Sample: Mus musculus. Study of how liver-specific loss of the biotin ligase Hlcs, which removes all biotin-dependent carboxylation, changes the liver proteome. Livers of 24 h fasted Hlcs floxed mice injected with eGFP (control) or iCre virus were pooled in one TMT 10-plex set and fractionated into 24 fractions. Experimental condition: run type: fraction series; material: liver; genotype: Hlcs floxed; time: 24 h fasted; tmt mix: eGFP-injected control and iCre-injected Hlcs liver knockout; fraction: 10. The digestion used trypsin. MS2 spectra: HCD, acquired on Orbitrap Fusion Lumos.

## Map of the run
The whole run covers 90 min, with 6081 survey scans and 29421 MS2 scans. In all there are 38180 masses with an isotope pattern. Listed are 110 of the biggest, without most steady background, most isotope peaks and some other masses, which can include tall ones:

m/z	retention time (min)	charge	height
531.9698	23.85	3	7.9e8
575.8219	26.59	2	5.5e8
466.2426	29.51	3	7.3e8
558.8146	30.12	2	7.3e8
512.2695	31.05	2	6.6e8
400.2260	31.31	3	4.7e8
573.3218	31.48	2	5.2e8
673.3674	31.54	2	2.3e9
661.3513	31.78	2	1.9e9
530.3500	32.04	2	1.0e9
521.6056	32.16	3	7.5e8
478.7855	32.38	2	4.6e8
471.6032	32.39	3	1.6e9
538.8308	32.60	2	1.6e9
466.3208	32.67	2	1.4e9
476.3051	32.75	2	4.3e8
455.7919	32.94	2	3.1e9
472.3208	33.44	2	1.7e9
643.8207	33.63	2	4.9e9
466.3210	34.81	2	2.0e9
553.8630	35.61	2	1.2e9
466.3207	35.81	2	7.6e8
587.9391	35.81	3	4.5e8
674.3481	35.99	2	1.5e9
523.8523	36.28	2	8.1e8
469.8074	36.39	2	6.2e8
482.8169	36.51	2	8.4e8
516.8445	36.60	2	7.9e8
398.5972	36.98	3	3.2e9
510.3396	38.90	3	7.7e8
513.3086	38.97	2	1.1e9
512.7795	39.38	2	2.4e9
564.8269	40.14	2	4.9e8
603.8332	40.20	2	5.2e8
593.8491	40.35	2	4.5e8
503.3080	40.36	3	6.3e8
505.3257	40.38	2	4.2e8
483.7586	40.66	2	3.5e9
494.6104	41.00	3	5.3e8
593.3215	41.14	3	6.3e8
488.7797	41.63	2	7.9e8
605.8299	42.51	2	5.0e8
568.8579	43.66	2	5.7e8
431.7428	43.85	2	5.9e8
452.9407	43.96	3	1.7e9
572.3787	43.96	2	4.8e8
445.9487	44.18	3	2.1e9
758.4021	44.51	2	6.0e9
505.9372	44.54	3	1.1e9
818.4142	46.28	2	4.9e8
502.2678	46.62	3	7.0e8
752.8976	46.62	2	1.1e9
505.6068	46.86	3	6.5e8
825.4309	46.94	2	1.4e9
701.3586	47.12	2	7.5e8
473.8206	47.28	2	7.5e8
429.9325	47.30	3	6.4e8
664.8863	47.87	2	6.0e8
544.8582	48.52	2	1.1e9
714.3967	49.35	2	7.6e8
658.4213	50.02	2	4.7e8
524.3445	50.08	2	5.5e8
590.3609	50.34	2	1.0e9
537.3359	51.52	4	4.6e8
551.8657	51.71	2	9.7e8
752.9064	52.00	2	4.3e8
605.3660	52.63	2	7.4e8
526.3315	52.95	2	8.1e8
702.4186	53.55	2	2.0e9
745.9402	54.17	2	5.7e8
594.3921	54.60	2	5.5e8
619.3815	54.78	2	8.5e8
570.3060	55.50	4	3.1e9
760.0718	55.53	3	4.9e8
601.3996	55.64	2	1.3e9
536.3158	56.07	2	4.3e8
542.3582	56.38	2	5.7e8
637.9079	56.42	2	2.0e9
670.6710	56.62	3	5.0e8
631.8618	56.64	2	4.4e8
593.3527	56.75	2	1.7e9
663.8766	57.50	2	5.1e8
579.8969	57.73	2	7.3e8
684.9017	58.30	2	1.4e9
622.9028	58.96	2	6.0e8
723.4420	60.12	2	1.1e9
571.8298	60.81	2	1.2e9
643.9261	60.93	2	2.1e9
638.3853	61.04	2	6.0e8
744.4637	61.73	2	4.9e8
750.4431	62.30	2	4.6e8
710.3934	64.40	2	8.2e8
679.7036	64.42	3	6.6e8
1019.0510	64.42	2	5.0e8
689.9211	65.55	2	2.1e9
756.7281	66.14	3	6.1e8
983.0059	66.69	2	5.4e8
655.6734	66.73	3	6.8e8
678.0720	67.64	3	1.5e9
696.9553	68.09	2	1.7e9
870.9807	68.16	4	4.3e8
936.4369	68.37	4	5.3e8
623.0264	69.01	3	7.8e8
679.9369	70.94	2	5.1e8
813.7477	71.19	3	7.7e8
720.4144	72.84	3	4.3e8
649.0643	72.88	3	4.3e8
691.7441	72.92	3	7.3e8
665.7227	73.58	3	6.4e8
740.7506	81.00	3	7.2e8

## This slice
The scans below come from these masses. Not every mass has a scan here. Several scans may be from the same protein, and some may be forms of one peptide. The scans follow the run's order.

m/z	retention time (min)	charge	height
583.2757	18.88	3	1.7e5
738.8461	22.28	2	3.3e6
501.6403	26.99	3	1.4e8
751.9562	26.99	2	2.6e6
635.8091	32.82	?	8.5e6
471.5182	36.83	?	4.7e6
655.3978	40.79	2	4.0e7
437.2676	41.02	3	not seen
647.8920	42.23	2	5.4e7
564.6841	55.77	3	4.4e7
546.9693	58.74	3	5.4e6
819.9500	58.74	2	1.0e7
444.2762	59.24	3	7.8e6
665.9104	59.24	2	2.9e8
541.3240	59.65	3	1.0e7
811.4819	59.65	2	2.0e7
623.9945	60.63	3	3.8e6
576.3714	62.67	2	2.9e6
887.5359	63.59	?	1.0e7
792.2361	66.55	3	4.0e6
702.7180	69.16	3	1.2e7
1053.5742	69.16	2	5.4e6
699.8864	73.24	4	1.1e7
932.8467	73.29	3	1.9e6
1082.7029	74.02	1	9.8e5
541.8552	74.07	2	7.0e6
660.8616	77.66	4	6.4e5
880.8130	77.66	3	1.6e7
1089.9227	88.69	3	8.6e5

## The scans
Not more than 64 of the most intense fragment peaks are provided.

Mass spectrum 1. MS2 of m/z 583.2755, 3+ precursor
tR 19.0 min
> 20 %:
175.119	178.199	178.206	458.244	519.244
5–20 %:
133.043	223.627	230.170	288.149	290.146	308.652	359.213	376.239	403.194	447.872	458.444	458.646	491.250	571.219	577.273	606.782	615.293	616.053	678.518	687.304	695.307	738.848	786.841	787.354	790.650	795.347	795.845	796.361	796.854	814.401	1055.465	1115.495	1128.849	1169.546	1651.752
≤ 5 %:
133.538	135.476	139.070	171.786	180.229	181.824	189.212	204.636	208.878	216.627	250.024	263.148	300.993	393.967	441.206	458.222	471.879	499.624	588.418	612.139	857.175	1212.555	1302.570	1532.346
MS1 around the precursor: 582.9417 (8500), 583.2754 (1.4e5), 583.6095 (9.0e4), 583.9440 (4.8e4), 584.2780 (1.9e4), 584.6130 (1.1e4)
Rank 1: [+229.1629]-EC[+57.0215]PPTETEERN[+0.9840]R
Match confidence: 0.99
Fragment annotation: b2 = 519.24 | y1 = 175.12 | b11 2+ = 787.35 | y11 2+ = 695.31 | y6 2+ = 403.19 | y4 2+ = 288.15 | y10 2+ = 615.29 | cleaved tag = 230.17 | y9-NH3 = 1115.50 | y2 = 290.15 | b1 = 359.21 | p-H2O 3+ = 577.27 | a2 = 491.25 | y10-NH3 2+ = 606.78 | y3 2+ = 223.63 | y5-NH3 = 687.30 | imm. C(cam) = 133.04 | b5 = 814.40 | y10-NH3 = 1212.56 | b9 = 1302.57

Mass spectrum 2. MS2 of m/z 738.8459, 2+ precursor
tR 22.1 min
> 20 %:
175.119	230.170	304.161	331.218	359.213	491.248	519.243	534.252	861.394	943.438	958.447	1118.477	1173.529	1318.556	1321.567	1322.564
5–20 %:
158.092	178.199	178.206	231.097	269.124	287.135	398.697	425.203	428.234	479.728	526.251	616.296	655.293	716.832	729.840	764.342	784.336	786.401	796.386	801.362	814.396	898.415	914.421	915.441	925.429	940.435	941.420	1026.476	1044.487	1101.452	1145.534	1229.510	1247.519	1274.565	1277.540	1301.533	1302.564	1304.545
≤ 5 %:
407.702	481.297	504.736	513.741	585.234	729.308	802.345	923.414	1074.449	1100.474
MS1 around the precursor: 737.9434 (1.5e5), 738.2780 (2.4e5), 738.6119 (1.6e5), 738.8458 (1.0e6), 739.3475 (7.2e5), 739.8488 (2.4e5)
Relative to scan 1, this peptide measures about 271.13 Da lighter. Recurring here: scan 1's b1, b2, b5, b9 and y1. Shifted by that mass, divided by the ion's charge: scan 1's y10 2+ to 479.73 (y8 2+ here).
Rank 1: [+229.1629]-EC[+57.0215]PPTETEER
Match confidence: 0.99
Fragment annotation: y8 = 958.45 | b2 = 519.24 | y9 = 1118.48 | y2 = 304.16 | b1 = 359.21 | b6 = 943.44 | y1 = 175.12 | a2 = 491.25 | cleaved tag = 230.17 | a1 = 331.22 | b8 = 1173.53 | y7 = 861.39 | y4 = 534.25 | p-H2O 2+ = 729.84 | b5 = 814.40 | y8-NH3 = 941.42 | b9 = 1302.56 | b7 = 1044.49 | b3 = 616.30 | a8 = 1145.53 | y2-NH3 = 287.14 | y1-NH3 = 158.09 | b7-H2O = 1026.48 | internal PPTETE = 655.29 | a6 = 915.44 | a5 = 786.40 | y6 = 764.34 | internal PPTE = 425.20 | y8-H2O = 940.44 | y8 2+ = 479.73 | b5-H2O = 796.39 | internal TE = 231.10 | internal PPTET = 526.25 | y9-NH3 = 1101.45 | b6-H2O = 925.43 | y9-H2O = 1100.47

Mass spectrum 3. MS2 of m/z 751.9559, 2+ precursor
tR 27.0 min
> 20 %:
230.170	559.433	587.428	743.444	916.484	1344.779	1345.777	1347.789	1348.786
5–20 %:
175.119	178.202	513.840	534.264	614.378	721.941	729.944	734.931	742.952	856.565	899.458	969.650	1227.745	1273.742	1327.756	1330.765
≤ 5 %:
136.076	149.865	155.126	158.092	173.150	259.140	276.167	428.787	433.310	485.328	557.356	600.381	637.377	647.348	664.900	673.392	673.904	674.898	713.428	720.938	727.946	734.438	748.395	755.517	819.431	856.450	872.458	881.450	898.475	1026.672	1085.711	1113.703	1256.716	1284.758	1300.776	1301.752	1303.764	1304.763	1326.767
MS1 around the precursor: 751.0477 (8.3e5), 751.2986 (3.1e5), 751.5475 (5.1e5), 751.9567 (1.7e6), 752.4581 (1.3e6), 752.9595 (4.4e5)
Rank 1: [+229.1629]-K[+229.1629]PATLGSNTR
Match confidence: 0.99
Fragment annotation: y9 = 916.48 | b1 = 587.43 | p-NH3 2+ = 743.44 | cleaved tag = 230.17 | a1 = 559.43 | p-H2O 2+ = 742.95 | y1 = 175.12 | b8 2+ = 614.38 | y9-NH3 = 899.46 | b5 = 969.65 | b6 2+ = 513.84 | b8 = 1227.75 | b4 = 856.57 | y5 = 534.26 | y7 = 748.40 | b3 = 755.52 | y6 = 647.35 | b7 2+ = 557.36 | b6 = 1026.67 | b9 2+ = 664.90 | b7 = 1113.70 | y9-H2O = 898.48 | y8 = 819.43 | y2 = 276.17 | y2-NH3 = 259.14 | b5 2+ = 485.33 | a7 = 1085.71 | y1-NH3 = 158.09

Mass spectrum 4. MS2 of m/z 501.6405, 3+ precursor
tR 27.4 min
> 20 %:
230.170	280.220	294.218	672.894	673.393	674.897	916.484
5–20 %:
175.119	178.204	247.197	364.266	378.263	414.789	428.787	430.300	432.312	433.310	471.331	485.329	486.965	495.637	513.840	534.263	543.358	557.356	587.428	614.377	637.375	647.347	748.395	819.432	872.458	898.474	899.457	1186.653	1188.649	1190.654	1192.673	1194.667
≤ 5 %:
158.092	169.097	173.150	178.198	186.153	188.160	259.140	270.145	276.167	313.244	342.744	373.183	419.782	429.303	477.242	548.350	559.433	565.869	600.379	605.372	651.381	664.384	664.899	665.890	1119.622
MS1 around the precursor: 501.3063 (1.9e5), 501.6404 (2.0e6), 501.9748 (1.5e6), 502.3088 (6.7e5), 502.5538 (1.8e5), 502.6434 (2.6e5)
Same neutral mass as scan 3, at another charge and at about the same time. Shared peaks include that scan's b9 2+, y1, y2, y5, y6, y7, y8 and y9.
Rank 1: [+229.1629]-K[+229.1629]PATLGSNTR
Match confidence: 0.99
Fragment annotation: y9 = 916.48 | cleaved tag = 230.17 | b1 2+ = 294.22 | y5 = 534.26 | b4 2+ = 428.79 | b6 2+ = 513.84 | y7 = 748.40 | y1 = 175.12 | b8 2+ = 614.38 | b1 = 587.43 | b7 2+ = 557.36 | y8 = 819.43 | y6 = 647.35 | b5 2+ = 485.33 | p-H2O 3+ = 495.64 | b3 2+ = 378.26 | y9-NH3 = 899.46 | y9-H2O = 898.47 | y1-NH3 = 158.09 | a1 = 559.43 | b8-H2O 2+ = 605.37 | b7-H2O 2+ = 548.35 | internal PAT = 270.15 | y3-NH3 = 373.18 | internal PA = 169.10 | b9 2+ = 664.90 | y2-NH3 = 259.14 | y4 = 477.24 | b2 2+ = 342.74 | y2 = 276.17 | b4-H2O 2+ = 419.78

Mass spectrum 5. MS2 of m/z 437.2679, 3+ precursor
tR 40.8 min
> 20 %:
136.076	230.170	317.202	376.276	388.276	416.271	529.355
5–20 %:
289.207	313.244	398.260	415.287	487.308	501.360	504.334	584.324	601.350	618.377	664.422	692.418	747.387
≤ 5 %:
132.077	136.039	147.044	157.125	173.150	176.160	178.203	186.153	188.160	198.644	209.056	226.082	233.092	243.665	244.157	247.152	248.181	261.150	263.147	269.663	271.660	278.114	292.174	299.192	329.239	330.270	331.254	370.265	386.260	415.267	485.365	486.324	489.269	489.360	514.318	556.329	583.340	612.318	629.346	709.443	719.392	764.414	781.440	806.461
Rank 1: [+229.1629]-SVLYNQK[+229.1629]
Match confidence: 0.99
Fragment annotation: b2 = 416.27 | imm. Y = 136.08 | b3 = 529.36 | b1 = 317.20 | y1 = 376.28 | cleaved tag = 230.17 | a2 = 388.28 | a3 = 501.36 | y2 = 504.33 | y2-NH3 = 487.31 | y3-NH3 = 601.35 | y3 = 618.38 | b2-H2O = 398.26 | b4 = 692.42 | a1 = 289.21 | a4 = 664.42 | y4-NH3 = 764.41 | y2-H2O = 486.32 | y2-NH3 2+ = 244.16 | internal YN = 278.11 | y4 3+ = 261.15 | b5 = 806.46 | y4 = 781.44

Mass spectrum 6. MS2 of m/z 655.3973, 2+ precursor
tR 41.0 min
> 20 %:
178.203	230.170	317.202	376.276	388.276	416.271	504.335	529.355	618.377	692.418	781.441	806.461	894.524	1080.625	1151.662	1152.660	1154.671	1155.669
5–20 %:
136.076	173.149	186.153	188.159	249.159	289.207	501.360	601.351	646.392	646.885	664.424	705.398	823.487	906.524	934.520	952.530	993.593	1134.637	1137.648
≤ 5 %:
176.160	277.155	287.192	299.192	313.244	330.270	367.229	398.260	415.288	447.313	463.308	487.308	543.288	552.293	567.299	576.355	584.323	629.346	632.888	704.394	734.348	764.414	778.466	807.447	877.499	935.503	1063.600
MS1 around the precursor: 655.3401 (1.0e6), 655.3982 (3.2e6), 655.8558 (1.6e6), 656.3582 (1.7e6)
Same neutral mass as scan 5, at another charge and at about the same time. The peaks in common include scan 5's b2, b3, b4, b5, y1, y2, y3 and y4.
Rank 1: [+229.1629]-SVLYNQK[+229.1629]
Match confidence: 0.99
Fragment annotation: cleaved tag = 230.17 | b3 = 529.36 | b2 = 416.27 | y4 = 781.44 | b1 = 317.20 | y5 = 894.52 | y3 = 618.38 | y1 = 376.28 | b4 = 692.42 | a2 = 388.28 | b5 = 806.46 | y2 = 504.34 | b6 = 934.52 | y6 = 993.59 | p-NH3 2+ = 646.89 | a1 = 289.21 | a3 = 501.36 | imm. Y = 136.08 | a4 = 664.42 | internal LY-CO = 249.16 | p-H2O 2+ = 646.39 | a6 = 906.52 | y3-NH3 = 601.35 | y2-NH3 = 487.31 | a5 = 778.47 | b2-H2O = 398.26 | y4-NH3 = 764.41 | internal LY = 277.16 | y5-NH3 = 877.50

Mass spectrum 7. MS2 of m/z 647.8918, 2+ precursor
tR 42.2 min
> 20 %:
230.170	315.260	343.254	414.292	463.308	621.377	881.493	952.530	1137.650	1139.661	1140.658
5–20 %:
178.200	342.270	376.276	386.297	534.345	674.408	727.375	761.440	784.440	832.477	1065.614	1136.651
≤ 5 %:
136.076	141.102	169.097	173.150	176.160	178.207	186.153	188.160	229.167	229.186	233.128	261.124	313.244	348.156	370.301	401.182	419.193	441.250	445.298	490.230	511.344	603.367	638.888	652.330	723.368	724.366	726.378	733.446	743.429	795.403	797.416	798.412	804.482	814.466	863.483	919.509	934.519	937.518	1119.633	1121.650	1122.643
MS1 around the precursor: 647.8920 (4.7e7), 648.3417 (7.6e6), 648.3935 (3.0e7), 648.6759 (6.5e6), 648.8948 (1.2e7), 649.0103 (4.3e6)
Rank 1: [+229.1629]-IAPYSASK[+229.1629]
Match confidence: 0.99
Fragment annotation: y6 = 881.49 | cleaved tag = 230.17 | b1 = 343.25 | y7 = 952.53 | b2 = 414.29 | a1 = 315.26 | y4 = 621.38 | y2 = 463.31 | y5 = 784.44 | y3 = 534.35 | y1 = 376.28 | a2 = 386.30 | b5 = 761.44 | b4 = 674.41 | b6 = 832.48 | y6-H2O = 863.48 | internal PY-CO = 233.13 | b7 = 919.51 | y7-H2O = 934.52 | p-H2O 2+ = 638.89 | b3 = 511.34 | a5 = 733.45 | a6 = 804.48 | internal PYS = 348.16 | internal APYS = 419.19 | internal AP = 169.10 | y4-H2O = 603.37 | y6 2+ = 441.25 | internal PY = 261.12 | internal AP-CO = 141.10 | imm. Y = 136.08 | b6-H2O = 814.47 | b5-H2O = 743.43 | y2-H2O = 445.30

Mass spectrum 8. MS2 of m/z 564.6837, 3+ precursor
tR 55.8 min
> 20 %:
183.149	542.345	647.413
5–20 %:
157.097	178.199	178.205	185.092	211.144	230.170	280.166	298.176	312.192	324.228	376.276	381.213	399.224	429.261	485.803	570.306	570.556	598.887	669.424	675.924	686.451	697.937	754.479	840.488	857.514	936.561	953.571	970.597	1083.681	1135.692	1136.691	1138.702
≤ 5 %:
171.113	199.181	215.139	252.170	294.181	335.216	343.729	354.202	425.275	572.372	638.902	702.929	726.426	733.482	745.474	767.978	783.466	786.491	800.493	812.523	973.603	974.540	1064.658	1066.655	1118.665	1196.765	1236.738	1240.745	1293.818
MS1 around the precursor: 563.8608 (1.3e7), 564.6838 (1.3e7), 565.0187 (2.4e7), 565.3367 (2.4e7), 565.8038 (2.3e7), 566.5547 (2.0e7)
Rank 1: SPLTPILLGNPGRK[+229.1629]
Match confidence: 0.99
Fragment annotation: y10 2+ = 647.41 | y8 2+ = 542.35 | internal PL-CO = 183.15 | internal PL = 211.14 | y11 2+ = 697.94 | a2 = 157.10 | y6 = 857.51 | b2 = 185.09 | y9 2+ = 598.89 | y7 = 970.60 | y8 = 1083.68 | y4-NH3 = 669.42 | b3-H2O = 280.17 | cleaved tag = 230.17 | y7 2+ = 485.80 | b3 = 298.18 | internal PIL = 324.23 | y1 = 376.28 | y6-NH3 = 840.49 | b4-H2O = 381.21 | y4 = 686.45 | y12 2+ = 754.48 | y7-NH3 = 953.57 | b4 = 399.22 | y6 2+ = 429.26 | internal PLT = 312.19 | y9 = 1196.77 | internal PLT-H2O = 294.18 | y8-NH3 = 1066.66 | y4 2+ = 343.73 | y10 = 1293.82 | y10-NH3 2+ = 638.90 | y5 = 800.49 | internal LT = 215.14 | y5-NH3 = 783.47 | internal LTPI = 425.28 | y12-H2O 2+ = 745.47 | internal LG = 171.11 | y4-NH3 2+ = 335.22 | y3-NH3 = 572.37

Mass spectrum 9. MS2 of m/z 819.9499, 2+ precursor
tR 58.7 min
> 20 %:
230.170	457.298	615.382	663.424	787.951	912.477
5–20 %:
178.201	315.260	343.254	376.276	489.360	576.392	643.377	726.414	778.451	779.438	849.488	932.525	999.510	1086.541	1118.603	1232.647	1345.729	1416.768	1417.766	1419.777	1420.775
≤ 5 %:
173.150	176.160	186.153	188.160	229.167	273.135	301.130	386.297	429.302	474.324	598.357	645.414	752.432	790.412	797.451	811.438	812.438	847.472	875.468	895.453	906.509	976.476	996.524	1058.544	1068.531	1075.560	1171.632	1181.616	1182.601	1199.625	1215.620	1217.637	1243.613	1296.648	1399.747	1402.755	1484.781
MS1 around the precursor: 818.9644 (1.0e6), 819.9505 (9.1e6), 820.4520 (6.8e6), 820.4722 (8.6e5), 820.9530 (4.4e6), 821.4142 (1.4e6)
Rank 1: [+229.1629]-INWM[+15.9949]ADSSLK[+229.1629]
Match confidence: 0.99
Fragment annotation: p-CH4SO 2+ = 787.95 | cleaved tag = 230.17 | a3 = 615.38 | y4 = 663.42 | b6-CH4SO = 912.48 | b2 = 457.30 | b1 = 343.25 | y1 = 376.28 | a1 = 315.26 | y7-CH4SO = 932.53 | y9-CH4SO = 1232.65 | y6 = 849.49 | b3 = 643.38 | y8-CH4SO = 1118.60 | y5 = 778.45 | y3 = 576.39 | y2 = 489.36 | b8-CH4SO = 1086.54 | b4-CH4SO = 726.41 | b7-CH4SO = 999.51 | a2 = 429.30 | b9-CH4SO = 1199.63 | b5-CH4SO = 797.45 | b6 = 976.48 | b4 = 790.41 | y9 = 1296.65 | y8 = 1182.60 | y4-H2O = 645.41 | p-NH3 2+ = 811.44 | y7 = 996.52

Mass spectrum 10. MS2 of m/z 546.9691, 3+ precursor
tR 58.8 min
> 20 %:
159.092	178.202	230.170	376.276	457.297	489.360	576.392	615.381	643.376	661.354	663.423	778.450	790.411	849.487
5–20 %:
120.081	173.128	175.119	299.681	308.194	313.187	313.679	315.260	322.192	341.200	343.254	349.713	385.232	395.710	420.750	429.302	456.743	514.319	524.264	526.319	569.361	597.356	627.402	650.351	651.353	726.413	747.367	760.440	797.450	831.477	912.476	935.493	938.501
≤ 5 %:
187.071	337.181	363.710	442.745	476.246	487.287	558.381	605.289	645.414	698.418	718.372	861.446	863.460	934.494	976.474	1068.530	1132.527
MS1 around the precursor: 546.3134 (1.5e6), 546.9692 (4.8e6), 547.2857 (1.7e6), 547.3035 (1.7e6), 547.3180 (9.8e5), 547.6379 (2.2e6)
Same neutral mass as scan 9, in a different charge state and at about the same time. Recurring here: that scan's b4, b6, y1, y2, y3, y4, y5 and y6.
Rank 1: [+229.1629]-INWM[+15.9949]ADSSLK[+229.1629]
Match confidence: 0.99
Fragment annotation: b3 = 643.38 | y1 = 376.28 | b2 = 457.30 | y4 = 663.42 | y2 = 489.36 | y3 = 576.39 | a3 = 615.38 | cleaved tag = 230.17 | y6 = 849.49 | y5 = 778.45 | b4 = 790.41 | imm. W = 159.09 | b1 = 343.25 | b4-CH4SO = 726.41 | b6-CH4SO = 912.48 | a1 = 315.26 | y6-H2O = 831.48 | y5-H2O = 760.44 | b5-CH4SO = 797.45 | a2 = 429.30 | b5 = 861.45 | y4-H2O = 645.41 | y3-H2O = 558.38 | b6 = 976.47 | b8-H2O = 1132.53 | internal AD = 187.07

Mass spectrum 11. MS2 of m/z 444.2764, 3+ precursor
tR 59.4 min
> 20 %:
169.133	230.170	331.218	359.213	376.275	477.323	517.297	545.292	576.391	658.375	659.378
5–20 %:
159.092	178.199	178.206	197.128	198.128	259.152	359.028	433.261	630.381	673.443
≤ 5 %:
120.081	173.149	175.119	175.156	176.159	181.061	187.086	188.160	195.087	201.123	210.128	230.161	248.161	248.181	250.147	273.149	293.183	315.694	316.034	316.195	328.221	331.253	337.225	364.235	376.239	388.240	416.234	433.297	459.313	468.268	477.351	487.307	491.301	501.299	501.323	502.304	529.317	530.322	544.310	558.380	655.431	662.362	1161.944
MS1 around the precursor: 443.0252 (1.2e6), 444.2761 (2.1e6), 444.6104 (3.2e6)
Rank 1: [+229.1629]-EWIPVTK[+229.1629]
Match confidence: 0.99
Fragment annotation: b1 = 359.21 | y2 = 477.32 | b2 = 545.29 | cleaved tag = 230.17 | y1 = 376.28 | b3 = 658.38 | internal PV-CO = 169.13 | a2 = 517.30 | a1 = 331.22 | y3 = 576.39 | y4 = 673.44 | a3 = 630.38 | internal PV = 197.13 | imm. W = 159.09 | y3-H2O = 558.38 | y2-H2O = 459.31 | y4-H2O = 655.43 | y4-H2O 2+ = 328.22 | internal VT = 201.12 | y2-H2O 2+ = 230.16 | y4 2+ = 337.23

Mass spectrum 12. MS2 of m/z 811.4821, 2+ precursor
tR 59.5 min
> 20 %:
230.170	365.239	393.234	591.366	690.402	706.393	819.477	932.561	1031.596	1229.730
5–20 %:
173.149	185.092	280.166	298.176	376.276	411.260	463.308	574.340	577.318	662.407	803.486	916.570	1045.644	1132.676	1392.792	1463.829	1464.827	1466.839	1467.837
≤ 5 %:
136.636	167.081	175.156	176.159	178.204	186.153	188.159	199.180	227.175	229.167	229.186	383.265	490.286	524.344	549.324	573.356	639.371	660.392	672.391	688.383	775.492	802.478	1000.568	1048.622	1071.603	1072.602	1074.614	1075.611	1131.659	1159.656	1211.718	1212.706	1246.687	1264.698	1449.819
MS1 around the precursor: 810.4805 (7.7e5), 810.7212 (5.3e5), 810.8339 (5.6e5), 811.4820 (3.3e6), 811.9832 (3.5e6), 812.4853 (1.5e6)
Rank 1: [+229.1629]-YPSIIIDQSK[+229.1629]
Match confidence: 0.99
Fragment annotation: cleaved tag = 230.17 | y9 = 1229.73 | b1 = 393.23 | y3 = 591.37 | a1 = 365.24 | y4 = 706.39 | y5 = 819.48 | y6 = 932.56 | b7 = 1031.60 | b4 = 690.40 | b5 = 803.49 | y1 = 376.28 | y2 = 463.31 | b3 = 577.32 | a4 = 662.41 | internal PSI = 298.18 | y3-NH3 = 574.34 | internal PSII = 411.26 | y8 = 1132.68 | b6 = 916.57 | internal PSI-H2O = 280.17 | y7 = 1045.64 | internal PS = 185.09 | y9-H2O = 1211.72 | b8 = 1159.66 | y3-H2O = 573.36 | internal PSIIID = 639.37 | a3 = 549.32 | a5 = 775.49 | b2 = 490.29 | b4-H2O = 672.39 | b9 = 1246.69 | internal PS-H2O = 167.08 | p-H2O 2+ = 802.48 | internal PSIII = 524.34 | internal II-CO = 199.18 | internal II = 227.18 | y4-H2O = 688.38 | y9-NH3 = 1212.71 | a8 = 1131.66

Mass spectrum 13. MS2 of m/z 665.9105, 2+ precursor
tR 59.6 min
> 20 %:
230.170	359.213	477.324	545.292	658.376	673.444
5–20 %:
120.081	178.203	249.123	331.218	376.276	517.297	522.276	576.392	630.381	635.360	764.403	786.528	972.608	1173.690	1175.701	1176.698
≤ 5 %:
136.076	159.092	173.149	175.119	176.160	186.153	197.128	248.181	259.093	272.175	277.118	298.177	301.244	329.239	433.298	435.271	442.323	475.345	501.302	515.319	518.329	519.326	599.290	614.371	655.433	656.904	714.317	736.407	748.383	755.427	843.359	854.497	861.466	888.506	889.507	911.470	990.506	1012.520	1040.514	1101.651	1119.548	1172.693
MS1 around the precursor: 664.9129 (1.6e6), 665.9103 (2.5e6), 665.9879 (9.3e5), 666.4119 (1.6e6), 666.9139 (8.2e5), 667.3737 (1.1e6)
Same neutral mass as scan 11, in a different charge state and at about the same time. The peaks in common include that scan's b1, b2, b3, y1, y2, y3 and y4.
Rank 1: [+229.1629]-EWIPVTK[+229.1629]
Match confidence: 0.99
Fragment annotation: y4 = 673.44 | b2 = 545.29 | b1 = 359.21 | b3 = 658.38 | cleaved tag = 230.17 | y2 = 477.32 | y1 = 376.28 | a2 = 517.30 | a3 = 630.38 | a1 = 331.22 | y5 = 786.53 | y6 = 972.61 | y3 = 576.39 | b5 = 854.50 | imm. W = 159.09 | internal PV = 197.13 | y4-H2O = 655.43 | b4 = 755.43 | p-H2O 2+ = 656.90 | internal PVT = 298.18

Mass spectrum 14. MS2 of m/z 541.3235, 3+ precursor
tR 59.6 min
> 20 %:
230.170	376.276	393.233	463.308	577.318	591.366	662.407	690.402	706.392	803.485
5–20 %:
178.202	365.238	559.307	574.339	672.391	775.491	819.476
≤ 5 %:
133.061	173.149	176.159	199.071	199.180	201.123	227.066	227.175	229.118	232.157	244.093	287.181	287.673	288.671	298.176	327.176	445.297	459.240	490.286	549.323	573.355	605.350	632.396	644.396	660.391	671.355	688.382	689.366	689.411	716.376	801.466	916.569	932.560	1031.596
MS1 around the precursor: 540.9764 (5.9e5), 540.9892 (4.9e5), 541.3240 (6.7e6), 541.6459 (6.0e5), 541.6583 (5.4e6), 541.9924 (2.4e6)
The same neutral mass as scan 12, at another charge and at about the same time. Recurring here: scan 12's b6, b7, y1, y2, y3, y4, y5 and y6.
Rank 1: [+229.1629]-YPSIIIDQSK[+229.1629]
Match confidence: 0.99
Fragment annotation: b4 = 690.40 | b5 = 803.49 | b3 = 577.32 | y2 = 463.31 | y4 = 706.39 | a4 = 662.41 | b1 = 393.23 | y3 = 591.37 | y1 = 376.28 | cleaved tag = 230.17 | y3-NH3 = 574.34 | y5 = 819.48 | b3-H2O = 559.31 | b4-H2O = 672.39 | a1 = 365.24 | a5 = 775.49 | a3 = 549.32 | y3-H2O 2+ = 287.18 | y4-H2O = 688.38 | b7 = 1031.60 | y5-H2O = 801.47 | internal II-CO = 199.18 | y3-H2O = 573.36 | y4-NH3 = 689.37 | internal DQ = 244.09 | internal ID = 229.12 | b6 = 916.57 | b2 = 490.29 | y2-H2O = 445.30 | internal SI = 201.12 | internal II = 227.18 | y2 2+ = 232.16 | y6 = 932.56 | internal PSI = 298.18 | y3-NH3 2+ = 287.67

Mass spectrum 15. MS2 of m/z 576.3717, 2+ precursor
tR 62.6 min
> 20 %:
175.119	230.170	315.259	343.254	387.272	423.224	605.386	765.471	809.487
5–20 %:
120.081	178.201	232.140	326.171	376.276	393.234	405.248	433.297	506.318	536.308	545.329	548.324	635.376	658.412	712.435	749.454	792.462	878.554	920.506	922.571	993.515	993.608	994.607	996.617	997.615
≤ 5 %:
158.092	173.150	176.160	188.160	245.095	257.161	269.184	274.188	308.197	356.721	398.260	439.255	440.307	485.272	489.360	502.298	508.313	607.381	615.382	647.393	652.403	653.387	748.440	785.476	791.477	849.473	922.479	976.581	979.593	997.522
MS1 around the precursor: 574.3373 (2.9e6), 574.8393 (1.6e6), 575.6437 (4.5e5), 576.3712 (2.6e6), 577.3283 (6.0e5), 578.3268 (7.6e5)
Rank 1: [+229.1629]-LPPIDLVR
Match confidence: 0.99
Fragment annotation: y7 = 809.49 | cleaved tag = 230.17 | b1 = 343.25 | y3 = 387.27 | b5 = 765.47 | a1 = 315.26 | y1 = 175.12 | internal PPID = 423.22 | y6 = 712.44 | y7-NH3 = 792.46 | b6 = 878.55 | internal PPIDL = 536.31 | y7 2+ = 405.25 | internal PID = 326.17 | internal PPIDLV = 635.38 | y2-NH3 = 257.16 | y1-NH3 = 158.09 | y7-H2O = 791.48 | b2 = 440.31 | y6 2+ = 356.72 | internal PIDL = 439.26 | y2 = 274.19 | y4 = 502.30 | y5 2+ = 308.20 | y5 = 615.38 | y4-NH3 = 485.27

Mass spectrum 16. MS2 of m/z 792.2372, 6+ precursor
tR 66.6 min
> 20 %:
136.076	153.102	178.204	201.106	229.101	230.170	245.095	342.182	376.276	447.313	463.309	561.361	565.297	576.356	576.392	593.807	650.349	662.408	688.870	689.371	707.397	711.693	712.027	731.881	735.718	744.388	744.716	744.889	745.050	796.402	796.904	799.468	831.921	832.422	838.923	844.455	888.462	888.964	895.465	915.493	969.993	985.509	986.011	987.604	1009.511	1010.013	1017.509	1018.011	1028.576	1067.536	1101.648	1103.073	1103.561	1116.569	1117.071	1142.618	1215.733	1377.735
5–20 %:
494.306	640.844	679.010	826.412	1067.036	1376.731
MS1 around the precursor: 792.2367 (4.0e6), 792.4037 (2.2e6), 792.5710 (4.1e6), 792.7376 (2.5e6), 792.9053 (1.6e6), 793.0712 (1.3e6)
Rank 1: [+229.1629]-AFITHGGTN[+0.9840]GIYEAIYHGVPM[+15.9949]VGVPMLGDQPHNIAHMEAK[+229.1629]
Match confidence: 0.90
Fragment annotation: b18 3+ M+1 = 712.03 | b19 3+ M+1 = 745.05 | b14 2+ M+1 = 832.42 | y4 = 707.40 | b14 2+ = 831.92 | y6 = 915.49 | y5 = 844.46 | b4 = 662.41 | b19 2+ M+1 = 1117.07 | y3 = 576.36 | b19 3+ = 744.72 | internal PM[+15.9949] = 245.10 | y16 2+ M+1 = 1010.01 | y10 2+ M+1 = 689.37 | b18 3+ = 711.69 | y10 2+ = 688.87 | b9 2+ = 565.30 | y1 = 376.28 | y13 2+ = 838.92 | b15 2+ M+1 = 888.96 | b13 2+ M+1 = 796.90 | b11 2+ = 650.35 | y2 = 447.31 | b18 2+ M+1 = 1067.54 | b15 2+ = 888.46 | y14 2+ = 895.47 | y11-NH3 2+ M+1 = 744.89 | y11-NH3 2+ = 744.39 | b13 2+ = 796.40 | y16 2+ = 1009.51 | b3 = 561.36 | internal PM = 229.10 | b19 2+ = 1116.57 | y8 = 1142.62 | y7 = 1028.58 | imm. Y = 136.08 | y10 M+1 = 1377.74 | b12 2+ = 731.88 | internal PM-CO = 201.11 | b5 = 799.47 | b16 2+ = 969.99 | cleaved tag = 230.17 | internal PML = 342.18 | b10 2+ = 593.81 | b18 2+ = 1067.04 | y10 = 1376.73

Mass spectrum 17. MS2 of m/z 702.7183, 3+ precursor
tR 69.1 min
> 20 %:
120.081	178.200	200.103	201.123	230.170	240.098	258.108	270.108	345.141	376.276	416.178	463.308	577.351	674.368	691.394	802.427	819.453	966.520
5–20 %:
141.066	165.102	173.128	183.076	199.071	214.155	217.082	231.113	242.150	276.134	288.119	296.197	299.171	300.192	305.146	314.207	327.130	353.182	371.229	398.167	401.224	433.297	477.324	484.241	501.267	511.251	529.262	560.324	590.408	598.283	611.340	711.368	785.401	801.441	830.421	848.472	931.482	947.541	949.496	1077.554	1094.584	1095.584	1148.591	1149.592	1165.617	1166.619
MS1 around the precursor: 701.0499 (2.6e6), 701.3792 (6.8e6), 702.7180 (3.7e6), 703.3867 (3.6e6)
Rank 1: ASEQILSLVAQFQNNSK[+229.1629]
Match confidence: 0.99
Fragment annotation: y4 = 691.39 | y1 = 376.28 | y2 = 463.31 | imm. F = 120.08 | y3 = 577.35 | cleaved tag = 230.17 | y5-NH3 = 802.43 | y5 = 819.45 | y6 = 966.52 | y4-NH3 = 674.37 | internal EQ = 258.11 | b4 = 416.18 | internal EQ-H2O = 240.10 | internal LS = 201.12 | internal SEQ = 345.14 | internal AQ = 200.10 | b3-H2O = 270.11 | b5 = 529.26 | internal ILS-H2O = 296.20 | b7-H2O = 711.37 | internal QF = 276.13 | y3-NH3 = 560.32 | y6-NH3 = 949.50 | internal SLV = 300.19 | internal LS-CO = 173.13 | y7 M+1 = 1095.58 | y7-NH3 = 1077.55 | y7 = 1094.58 | y8 = 1165.62 | y8-NH3 M+1 = 1149.59 | internal SE = 217.08 | internal VAQ = 299.17 | internal QI = 242.15 | b4-H2O = 398.17 | y8-NH3 = 1148.59 | internal SE-H2O = 199.07 | b2-H2O = 141.07 | internal SEQ-H2O = 327.13 | a5 = 501.27 | internal ILS = 314.21 | y5-H2O = 801.44 | b3 = 288.12 | y5-H2O 2+ = 401.22 | b5-H2O = 511.25 | internal SLVA = 371.23 | internal QI-CO = 214.16

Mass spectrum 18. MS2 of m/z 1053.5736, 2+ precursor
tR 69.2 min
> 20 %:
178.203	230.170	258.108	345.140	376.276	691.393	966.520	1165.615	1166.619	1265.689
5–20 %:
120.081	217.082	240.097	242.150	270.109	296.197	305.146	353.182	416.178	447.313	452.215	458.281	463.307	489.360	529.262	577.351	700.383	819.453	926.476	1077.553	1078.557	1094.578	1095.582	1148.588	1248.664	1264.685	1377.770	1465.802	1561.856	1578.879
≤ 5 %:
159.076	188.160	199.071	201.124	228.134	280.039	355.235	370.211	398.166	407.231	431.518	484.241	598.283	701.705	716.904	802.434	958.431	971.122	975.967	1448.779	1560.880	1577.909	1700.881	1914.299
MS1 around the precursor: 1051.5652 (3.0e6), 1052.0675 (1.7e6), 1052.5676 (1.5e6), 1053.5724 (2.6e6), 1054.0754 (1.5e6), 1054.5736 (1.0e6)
Same neutral mass as scan 17, in a different charge state and at about the same time. Recurring here: that scan's y1, y2, y3, y4, y5, y6, y7 and y8.
Rank 1: ASEQILSLVAQFQNNSK[+229.1629]
Match confidence: 0.98
Fragment annotation: cleaved tag = 230.17 | y8 M+1 = 1166.62 | y1 = 376.28 | y8 = 1165.62 | y4 = 691.39 | y6 = 966.52 | internal SEQ = 345.14 | y2 = 463.31 | y3 = 577.35 | y5 = 819.45 | y8-NH3 = 1148.59 | b4 = 416.18 | b5 = 529.26 | imm. F = 120.08 | y7 = 1094.58 | y7-NH3 M+1 = 1078.56 | y7-NH3 = 1077.55 | b3-H2O = 270.11 | y9 = 1264.69 | y10 = 1377.77 | b2 = 159.08 | b4-H2O = 398.17 | internal QIL = 355.24

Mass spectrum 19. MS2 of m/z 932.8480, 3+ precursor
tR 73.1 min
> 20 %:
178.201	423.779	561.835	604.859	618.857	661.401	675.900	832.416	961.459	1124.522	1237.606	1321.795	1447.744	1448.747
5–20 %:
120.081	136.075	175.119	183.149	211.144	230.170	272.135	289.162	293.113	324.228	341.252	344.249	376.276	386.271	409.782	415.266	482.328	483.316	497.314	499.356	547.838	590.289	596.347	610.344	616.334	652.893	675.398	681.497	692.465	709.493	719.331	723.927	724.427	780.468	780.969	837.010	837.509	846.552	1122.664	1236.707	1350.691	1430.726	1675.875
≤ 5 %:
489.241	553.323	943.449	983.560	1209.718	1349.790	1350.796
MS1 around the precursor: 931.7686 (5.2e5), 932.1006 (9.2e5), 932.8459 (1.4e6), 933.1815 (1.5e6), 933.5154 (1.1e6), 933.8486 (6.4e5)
Rank 1: [+229.1629]-RIPLHFENIPLLYEIETAENR
Match confidence: 0.99
Fragment annotation: b8 2+ = 618.86 | y12 M+1 = 1448.75 | y12 = 1447.74 | y9 = 1124.52 | b7 2+ = 561.84 | a9 = 1321.80 | b5 2+ = 423.78 | y8 = 961.46 | y10 = 1237.61 | b9 2+ M+1 = 675.90 | y7 = 832.42 | b9 2+ = 675.40 | y5 = 590.29 | internal IP = 211.14 | y2 = 289.16 | b8 = 1236.71 | y6 = 719.33 | b4 = 709.49 | internal IP-CO = 183.15 | b6 2+ = 497.31 | b5 = 846.55 | b1 = 386.27 | y11 = 1350.69 | b4-NH3 = 692.47 | b8-NH3 2+ = 610.34 | cleaved tag = 230.17 | b10 2+ M+1 = 724.43 | b10 2+ = 723.93 | imm. F = 120.08 | internal PLLYE = 616.33 | b11 2+ M+1 = 780.97 | a4 = 681.50 | b11 2+ = 780.47 | y12-NH3 = 1430.73 | y1 = 175.12 | internal IPL = 324.23 | b12 2+ M+1 = 837.51 | b7 = 1122.66 | b5-NH3 2+ = 415.27 | imm. Y = 136.08 | b2-NH3 = 482.33 | b2 = 499.36 | y2-NH3 = 272.14 | internal YE = 293.11 | b12 2+ = 837.01 | b9 M+1 = 1350.80 | y8-H2O = 943.45 | y4 = 489.24 | b9 = 1349.79 | b7-NH3 2+ = 553.32

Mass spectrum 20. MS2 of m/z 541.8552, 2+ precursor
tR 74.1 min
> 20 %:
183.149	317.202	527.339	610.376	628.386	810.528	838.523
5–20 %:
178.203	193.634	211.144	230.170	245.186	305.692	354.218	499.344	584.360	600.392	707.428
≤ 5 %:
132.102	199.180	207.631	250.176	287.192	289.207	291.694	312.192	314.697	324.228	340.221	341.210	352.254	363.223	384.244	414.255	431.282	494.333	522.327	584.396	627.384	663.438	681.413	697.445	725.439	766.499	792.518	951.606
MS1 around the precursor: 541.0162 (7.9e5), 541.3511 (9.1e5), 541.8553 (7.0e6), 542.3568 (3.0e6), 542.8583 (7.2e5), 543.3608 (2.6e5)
Rank 1: [+229.1629]-SPLTPILL
Match confidence: 0.99
Fragment annotation: b4 = 628.39 | b4-H2O = 610.38 | b6 = 838.52 | b3 = 527.34 | b1 = 317.20 | a6 = 810.53 | internal PL-CO = 183.15 | y2 = 245.19 | internal PL = 211.14 | a4 = 600.39 | a3 = 499.34 | b5-H2O = 707.43 | cleaved tag = 230.17 | b5 = 725.44 | internal PLT = 312.19 | a1 = 289.21 | y1 = 132.10 | internal PIL = 324.23 | a5 = 697.45 | b2 = 414.26 | b7 = 951.61 | y7 = 766.50 | internal PLTPI = 522.33

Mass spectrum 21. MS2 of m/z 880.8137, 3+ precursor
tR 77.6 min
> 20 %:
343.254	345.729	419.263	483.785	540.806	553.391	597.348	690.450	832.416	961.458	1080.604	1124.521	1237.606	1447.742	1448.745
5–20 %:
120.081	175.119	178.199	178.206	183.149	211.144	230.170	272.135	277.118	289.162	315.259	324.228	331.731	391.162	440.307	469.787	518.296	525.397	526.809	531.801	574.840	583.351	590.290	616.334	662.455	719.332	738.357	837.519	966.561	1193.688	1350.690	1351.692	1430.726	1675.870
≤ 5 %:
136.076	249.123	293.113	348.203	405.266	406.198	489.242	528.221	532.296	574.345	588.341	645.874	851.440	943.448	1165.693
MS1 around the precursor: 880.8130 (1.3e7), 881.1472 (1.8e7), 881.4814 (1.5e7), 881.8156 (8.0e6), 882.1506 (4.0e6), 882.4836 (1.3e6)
Relative to scan 19, this peptide measures about 156.10 Da lighter. Shared peaks include scan 19's y5, y6, y7, y8, y9, y10, y11 and y12. Shifted by that mass, divided by the ion's charge: that scan's b2 to 343.25 (b1 here), b4 to 553.39 (b3 here), b5 to 690.45 (b4 here), b5 2+ to 345.73 (b4 2+ here), b6 2+ to 419.26 (b5 2+ here).
Rank 1: [+229.1629]-IPLHFENIPLLYEIETAENR
Match confidence: 0.99
Fragment annotation: y12 M+1 = 1448.75 | y12 = 1447.74 | b3 = 553.39 | b7 2+ = 540.81 | b4 2+ = 345.73 | y9 = 1124.52 | b6 2+ = 483.79 | b4 = 690.45 | b1 = 343.25 | y10 = 1237.61 | y7 = 832.42 | b5 2+ = 419.26 | y8 = 961.46 | b8 2+ = 597.35 | b7 = 1080.60 | internal PL = 211.14 | y5 = 590.29 | internal PL-CO = 183.15 | y6 = 719.33 | y11 M+1 = 1351.69 | y2 = 289.16 | internal PLHFEN = 738.36 | y11 = 1350.69 | imm. F = 120.08 | a3 = 525.40 | a1 = 315.26 | a4 = 662.46 | internal FEN = 391.16 | b8 = 1193.69 | cleaved tag = 230.17 | internal IPL = 324.23 | y12-NH3 = 1430.73 | internal PLLYE = 616.33 | internal FE = 277.12 | b5 = 837.52 | y1 = 175.12 | b2 = 440.31 | b6 = 966.56 | b7-H2O 2+ = 531.80 | y2-NH3 = 272.14 | b8-H2O 2+ = 588.34 | y4 = 489.24 | internal HFEN = 528.22 | a8 = 1165.69 | b9 2+ = 645.87 | y8-H2O = 943.45 | internal FE-CO = 249.12 | internal PLH = 348.20 | internal YE = 293.11 | internal LYE = 406.20 | imm. Y = 136.08 | b7-NH3 2+ = 532.30

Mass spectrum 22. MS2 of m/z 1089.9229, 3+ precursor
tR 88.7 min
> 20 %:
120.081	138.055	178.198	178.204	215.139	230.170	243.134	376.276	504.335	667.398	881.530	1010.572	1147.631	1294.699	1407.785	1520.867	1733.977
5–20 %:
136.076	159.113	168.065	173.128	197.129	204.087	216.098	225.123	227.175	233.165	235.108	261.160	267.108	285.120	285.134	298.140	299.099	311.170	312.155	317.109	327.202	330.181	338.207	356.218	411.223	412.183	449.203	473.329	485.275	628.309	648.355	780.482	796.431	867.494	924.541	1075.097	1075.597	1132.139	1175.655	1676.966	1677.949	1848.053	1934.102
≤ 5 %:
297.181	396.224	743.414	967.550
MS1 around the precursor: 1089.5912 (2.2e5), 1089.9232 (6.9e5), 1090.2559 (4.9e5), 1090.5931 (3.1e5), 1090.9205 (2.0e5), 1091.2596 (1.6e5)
Rank 1: unassigned

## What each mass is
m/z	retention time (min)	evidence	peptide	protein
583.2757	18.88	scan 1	[+229.1629]-EC[+57.0215]PPTETEERN[+0.9840]R	Mlycd
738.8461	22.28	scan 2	[+229.1629]-EC[+57.0215]PPTETEER	Mlycd
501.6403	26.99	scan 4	[+229.1629]-K[+229.1629]PATLGSNTR	Ugt2a3
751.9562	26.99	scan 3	[+229.1629]-K[+229.1629]PATLGSNTR	Ugt2a3
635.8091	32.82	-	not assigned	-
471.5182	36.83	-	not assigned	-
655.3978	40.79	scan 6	[+229.1629]-SVLYNQK[+229.1629]	Ugt2a3
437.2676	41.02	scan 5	[+229.1629]-SVLYNQK[+229.1629]	Ugt2a3
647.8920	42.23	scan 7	[+229.1629]-IAPYSASK[+229.1629]	Hsd11b1
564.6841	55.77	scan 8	SPLTPILLGNPGRK[+229.1629]	Hsd11b1
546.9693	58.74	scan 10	[+229.1629]-INWM[+15.9949]ADSSLK[+229.1629]	Mlycd
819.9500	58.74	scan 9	[+229.1629]-INWM[+15.9949]ADSSLK[+229.1629]	Mlycd
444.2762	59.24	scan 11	[+229.1629]-EWIPVTK[+229.1629]	Rps2
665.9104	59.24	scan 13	[+229.1629]-EWIPVTK[+229.1629]	Rps2
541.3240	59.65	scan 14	[+229.1629]-YPSIIIDQSK[+229.1629]	Ugt2a3
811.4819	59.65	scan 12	[+229.1629]-YPSIIIDQSK[+229.1629]	Ugt2a3
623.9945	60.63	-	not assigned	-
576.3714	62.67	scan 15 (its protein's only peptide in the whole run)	[+229.1629]-LPPIDLVR	Apon (rests on one peptide)
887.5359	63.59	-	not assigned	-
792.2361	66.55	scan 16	[+229.1629]-AFITHGGTN[+0.9840]GIYEAIYHGVPM[+15.9949]VGVPMLGDQPHNIAHMEAK[+229.1629]	Ugt2a3
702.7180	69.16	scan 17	ASEQILSLVAQFQNNSK[+229.1629]	Mlycd
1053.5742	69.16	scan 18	ASEQILSLVAQFQNNSK[+229.1629]	Mlycd
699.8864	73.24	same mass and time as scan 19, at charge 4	[+229.1629]-RIPLHFENIPLLYEIETAENR	Ugt2a3
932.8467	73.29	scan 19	[+229.1629]-RIPLHFENIPLLYEIETAENR	Ugt2a3
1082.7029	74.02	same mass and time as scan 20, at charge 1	[+229.1629]-SPLTPILL	Hsd11b1
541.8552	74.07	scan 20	[+229.1629]-SPLTPILL	Hsd11b1
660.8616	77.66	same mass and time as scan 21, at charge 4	[+229.1629]-IPLHFENIPLLYEIETAENR	Ugt2a3
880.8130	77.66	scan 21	[+229.1629]-IPLHFENIPLLYEIETAENR	Ugt2a3
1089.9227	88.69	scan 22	not assigned	-

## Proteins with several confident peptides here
- Scans 1, 2, 9, 10, 17 and 18: 4 peptides of Malonyl-CoA decarboxylase, mitochondrial (Mlycd, Q99J39). These scans cover residues 270-281, 432-441 and 475-491 of its 492 residues.
- Scans 3, 4, 5, 6, 12, 14, 16, 19 and 21: 6 peptides of UDP-glucuronosyltransferase 2A3 (Ugt2a3, Q8BWQ1). These scans cover residues 58-88, 129-135, 343-352 and 370-409 of its 534 residues.
- Scans 7, 8 and 20: 3 peptides of 11-beta-hydroxysteroid dehydrogenase 1 (Hsd11b1, P50172). These scans cover residues 180-187 and 261-274 of its 292 residues.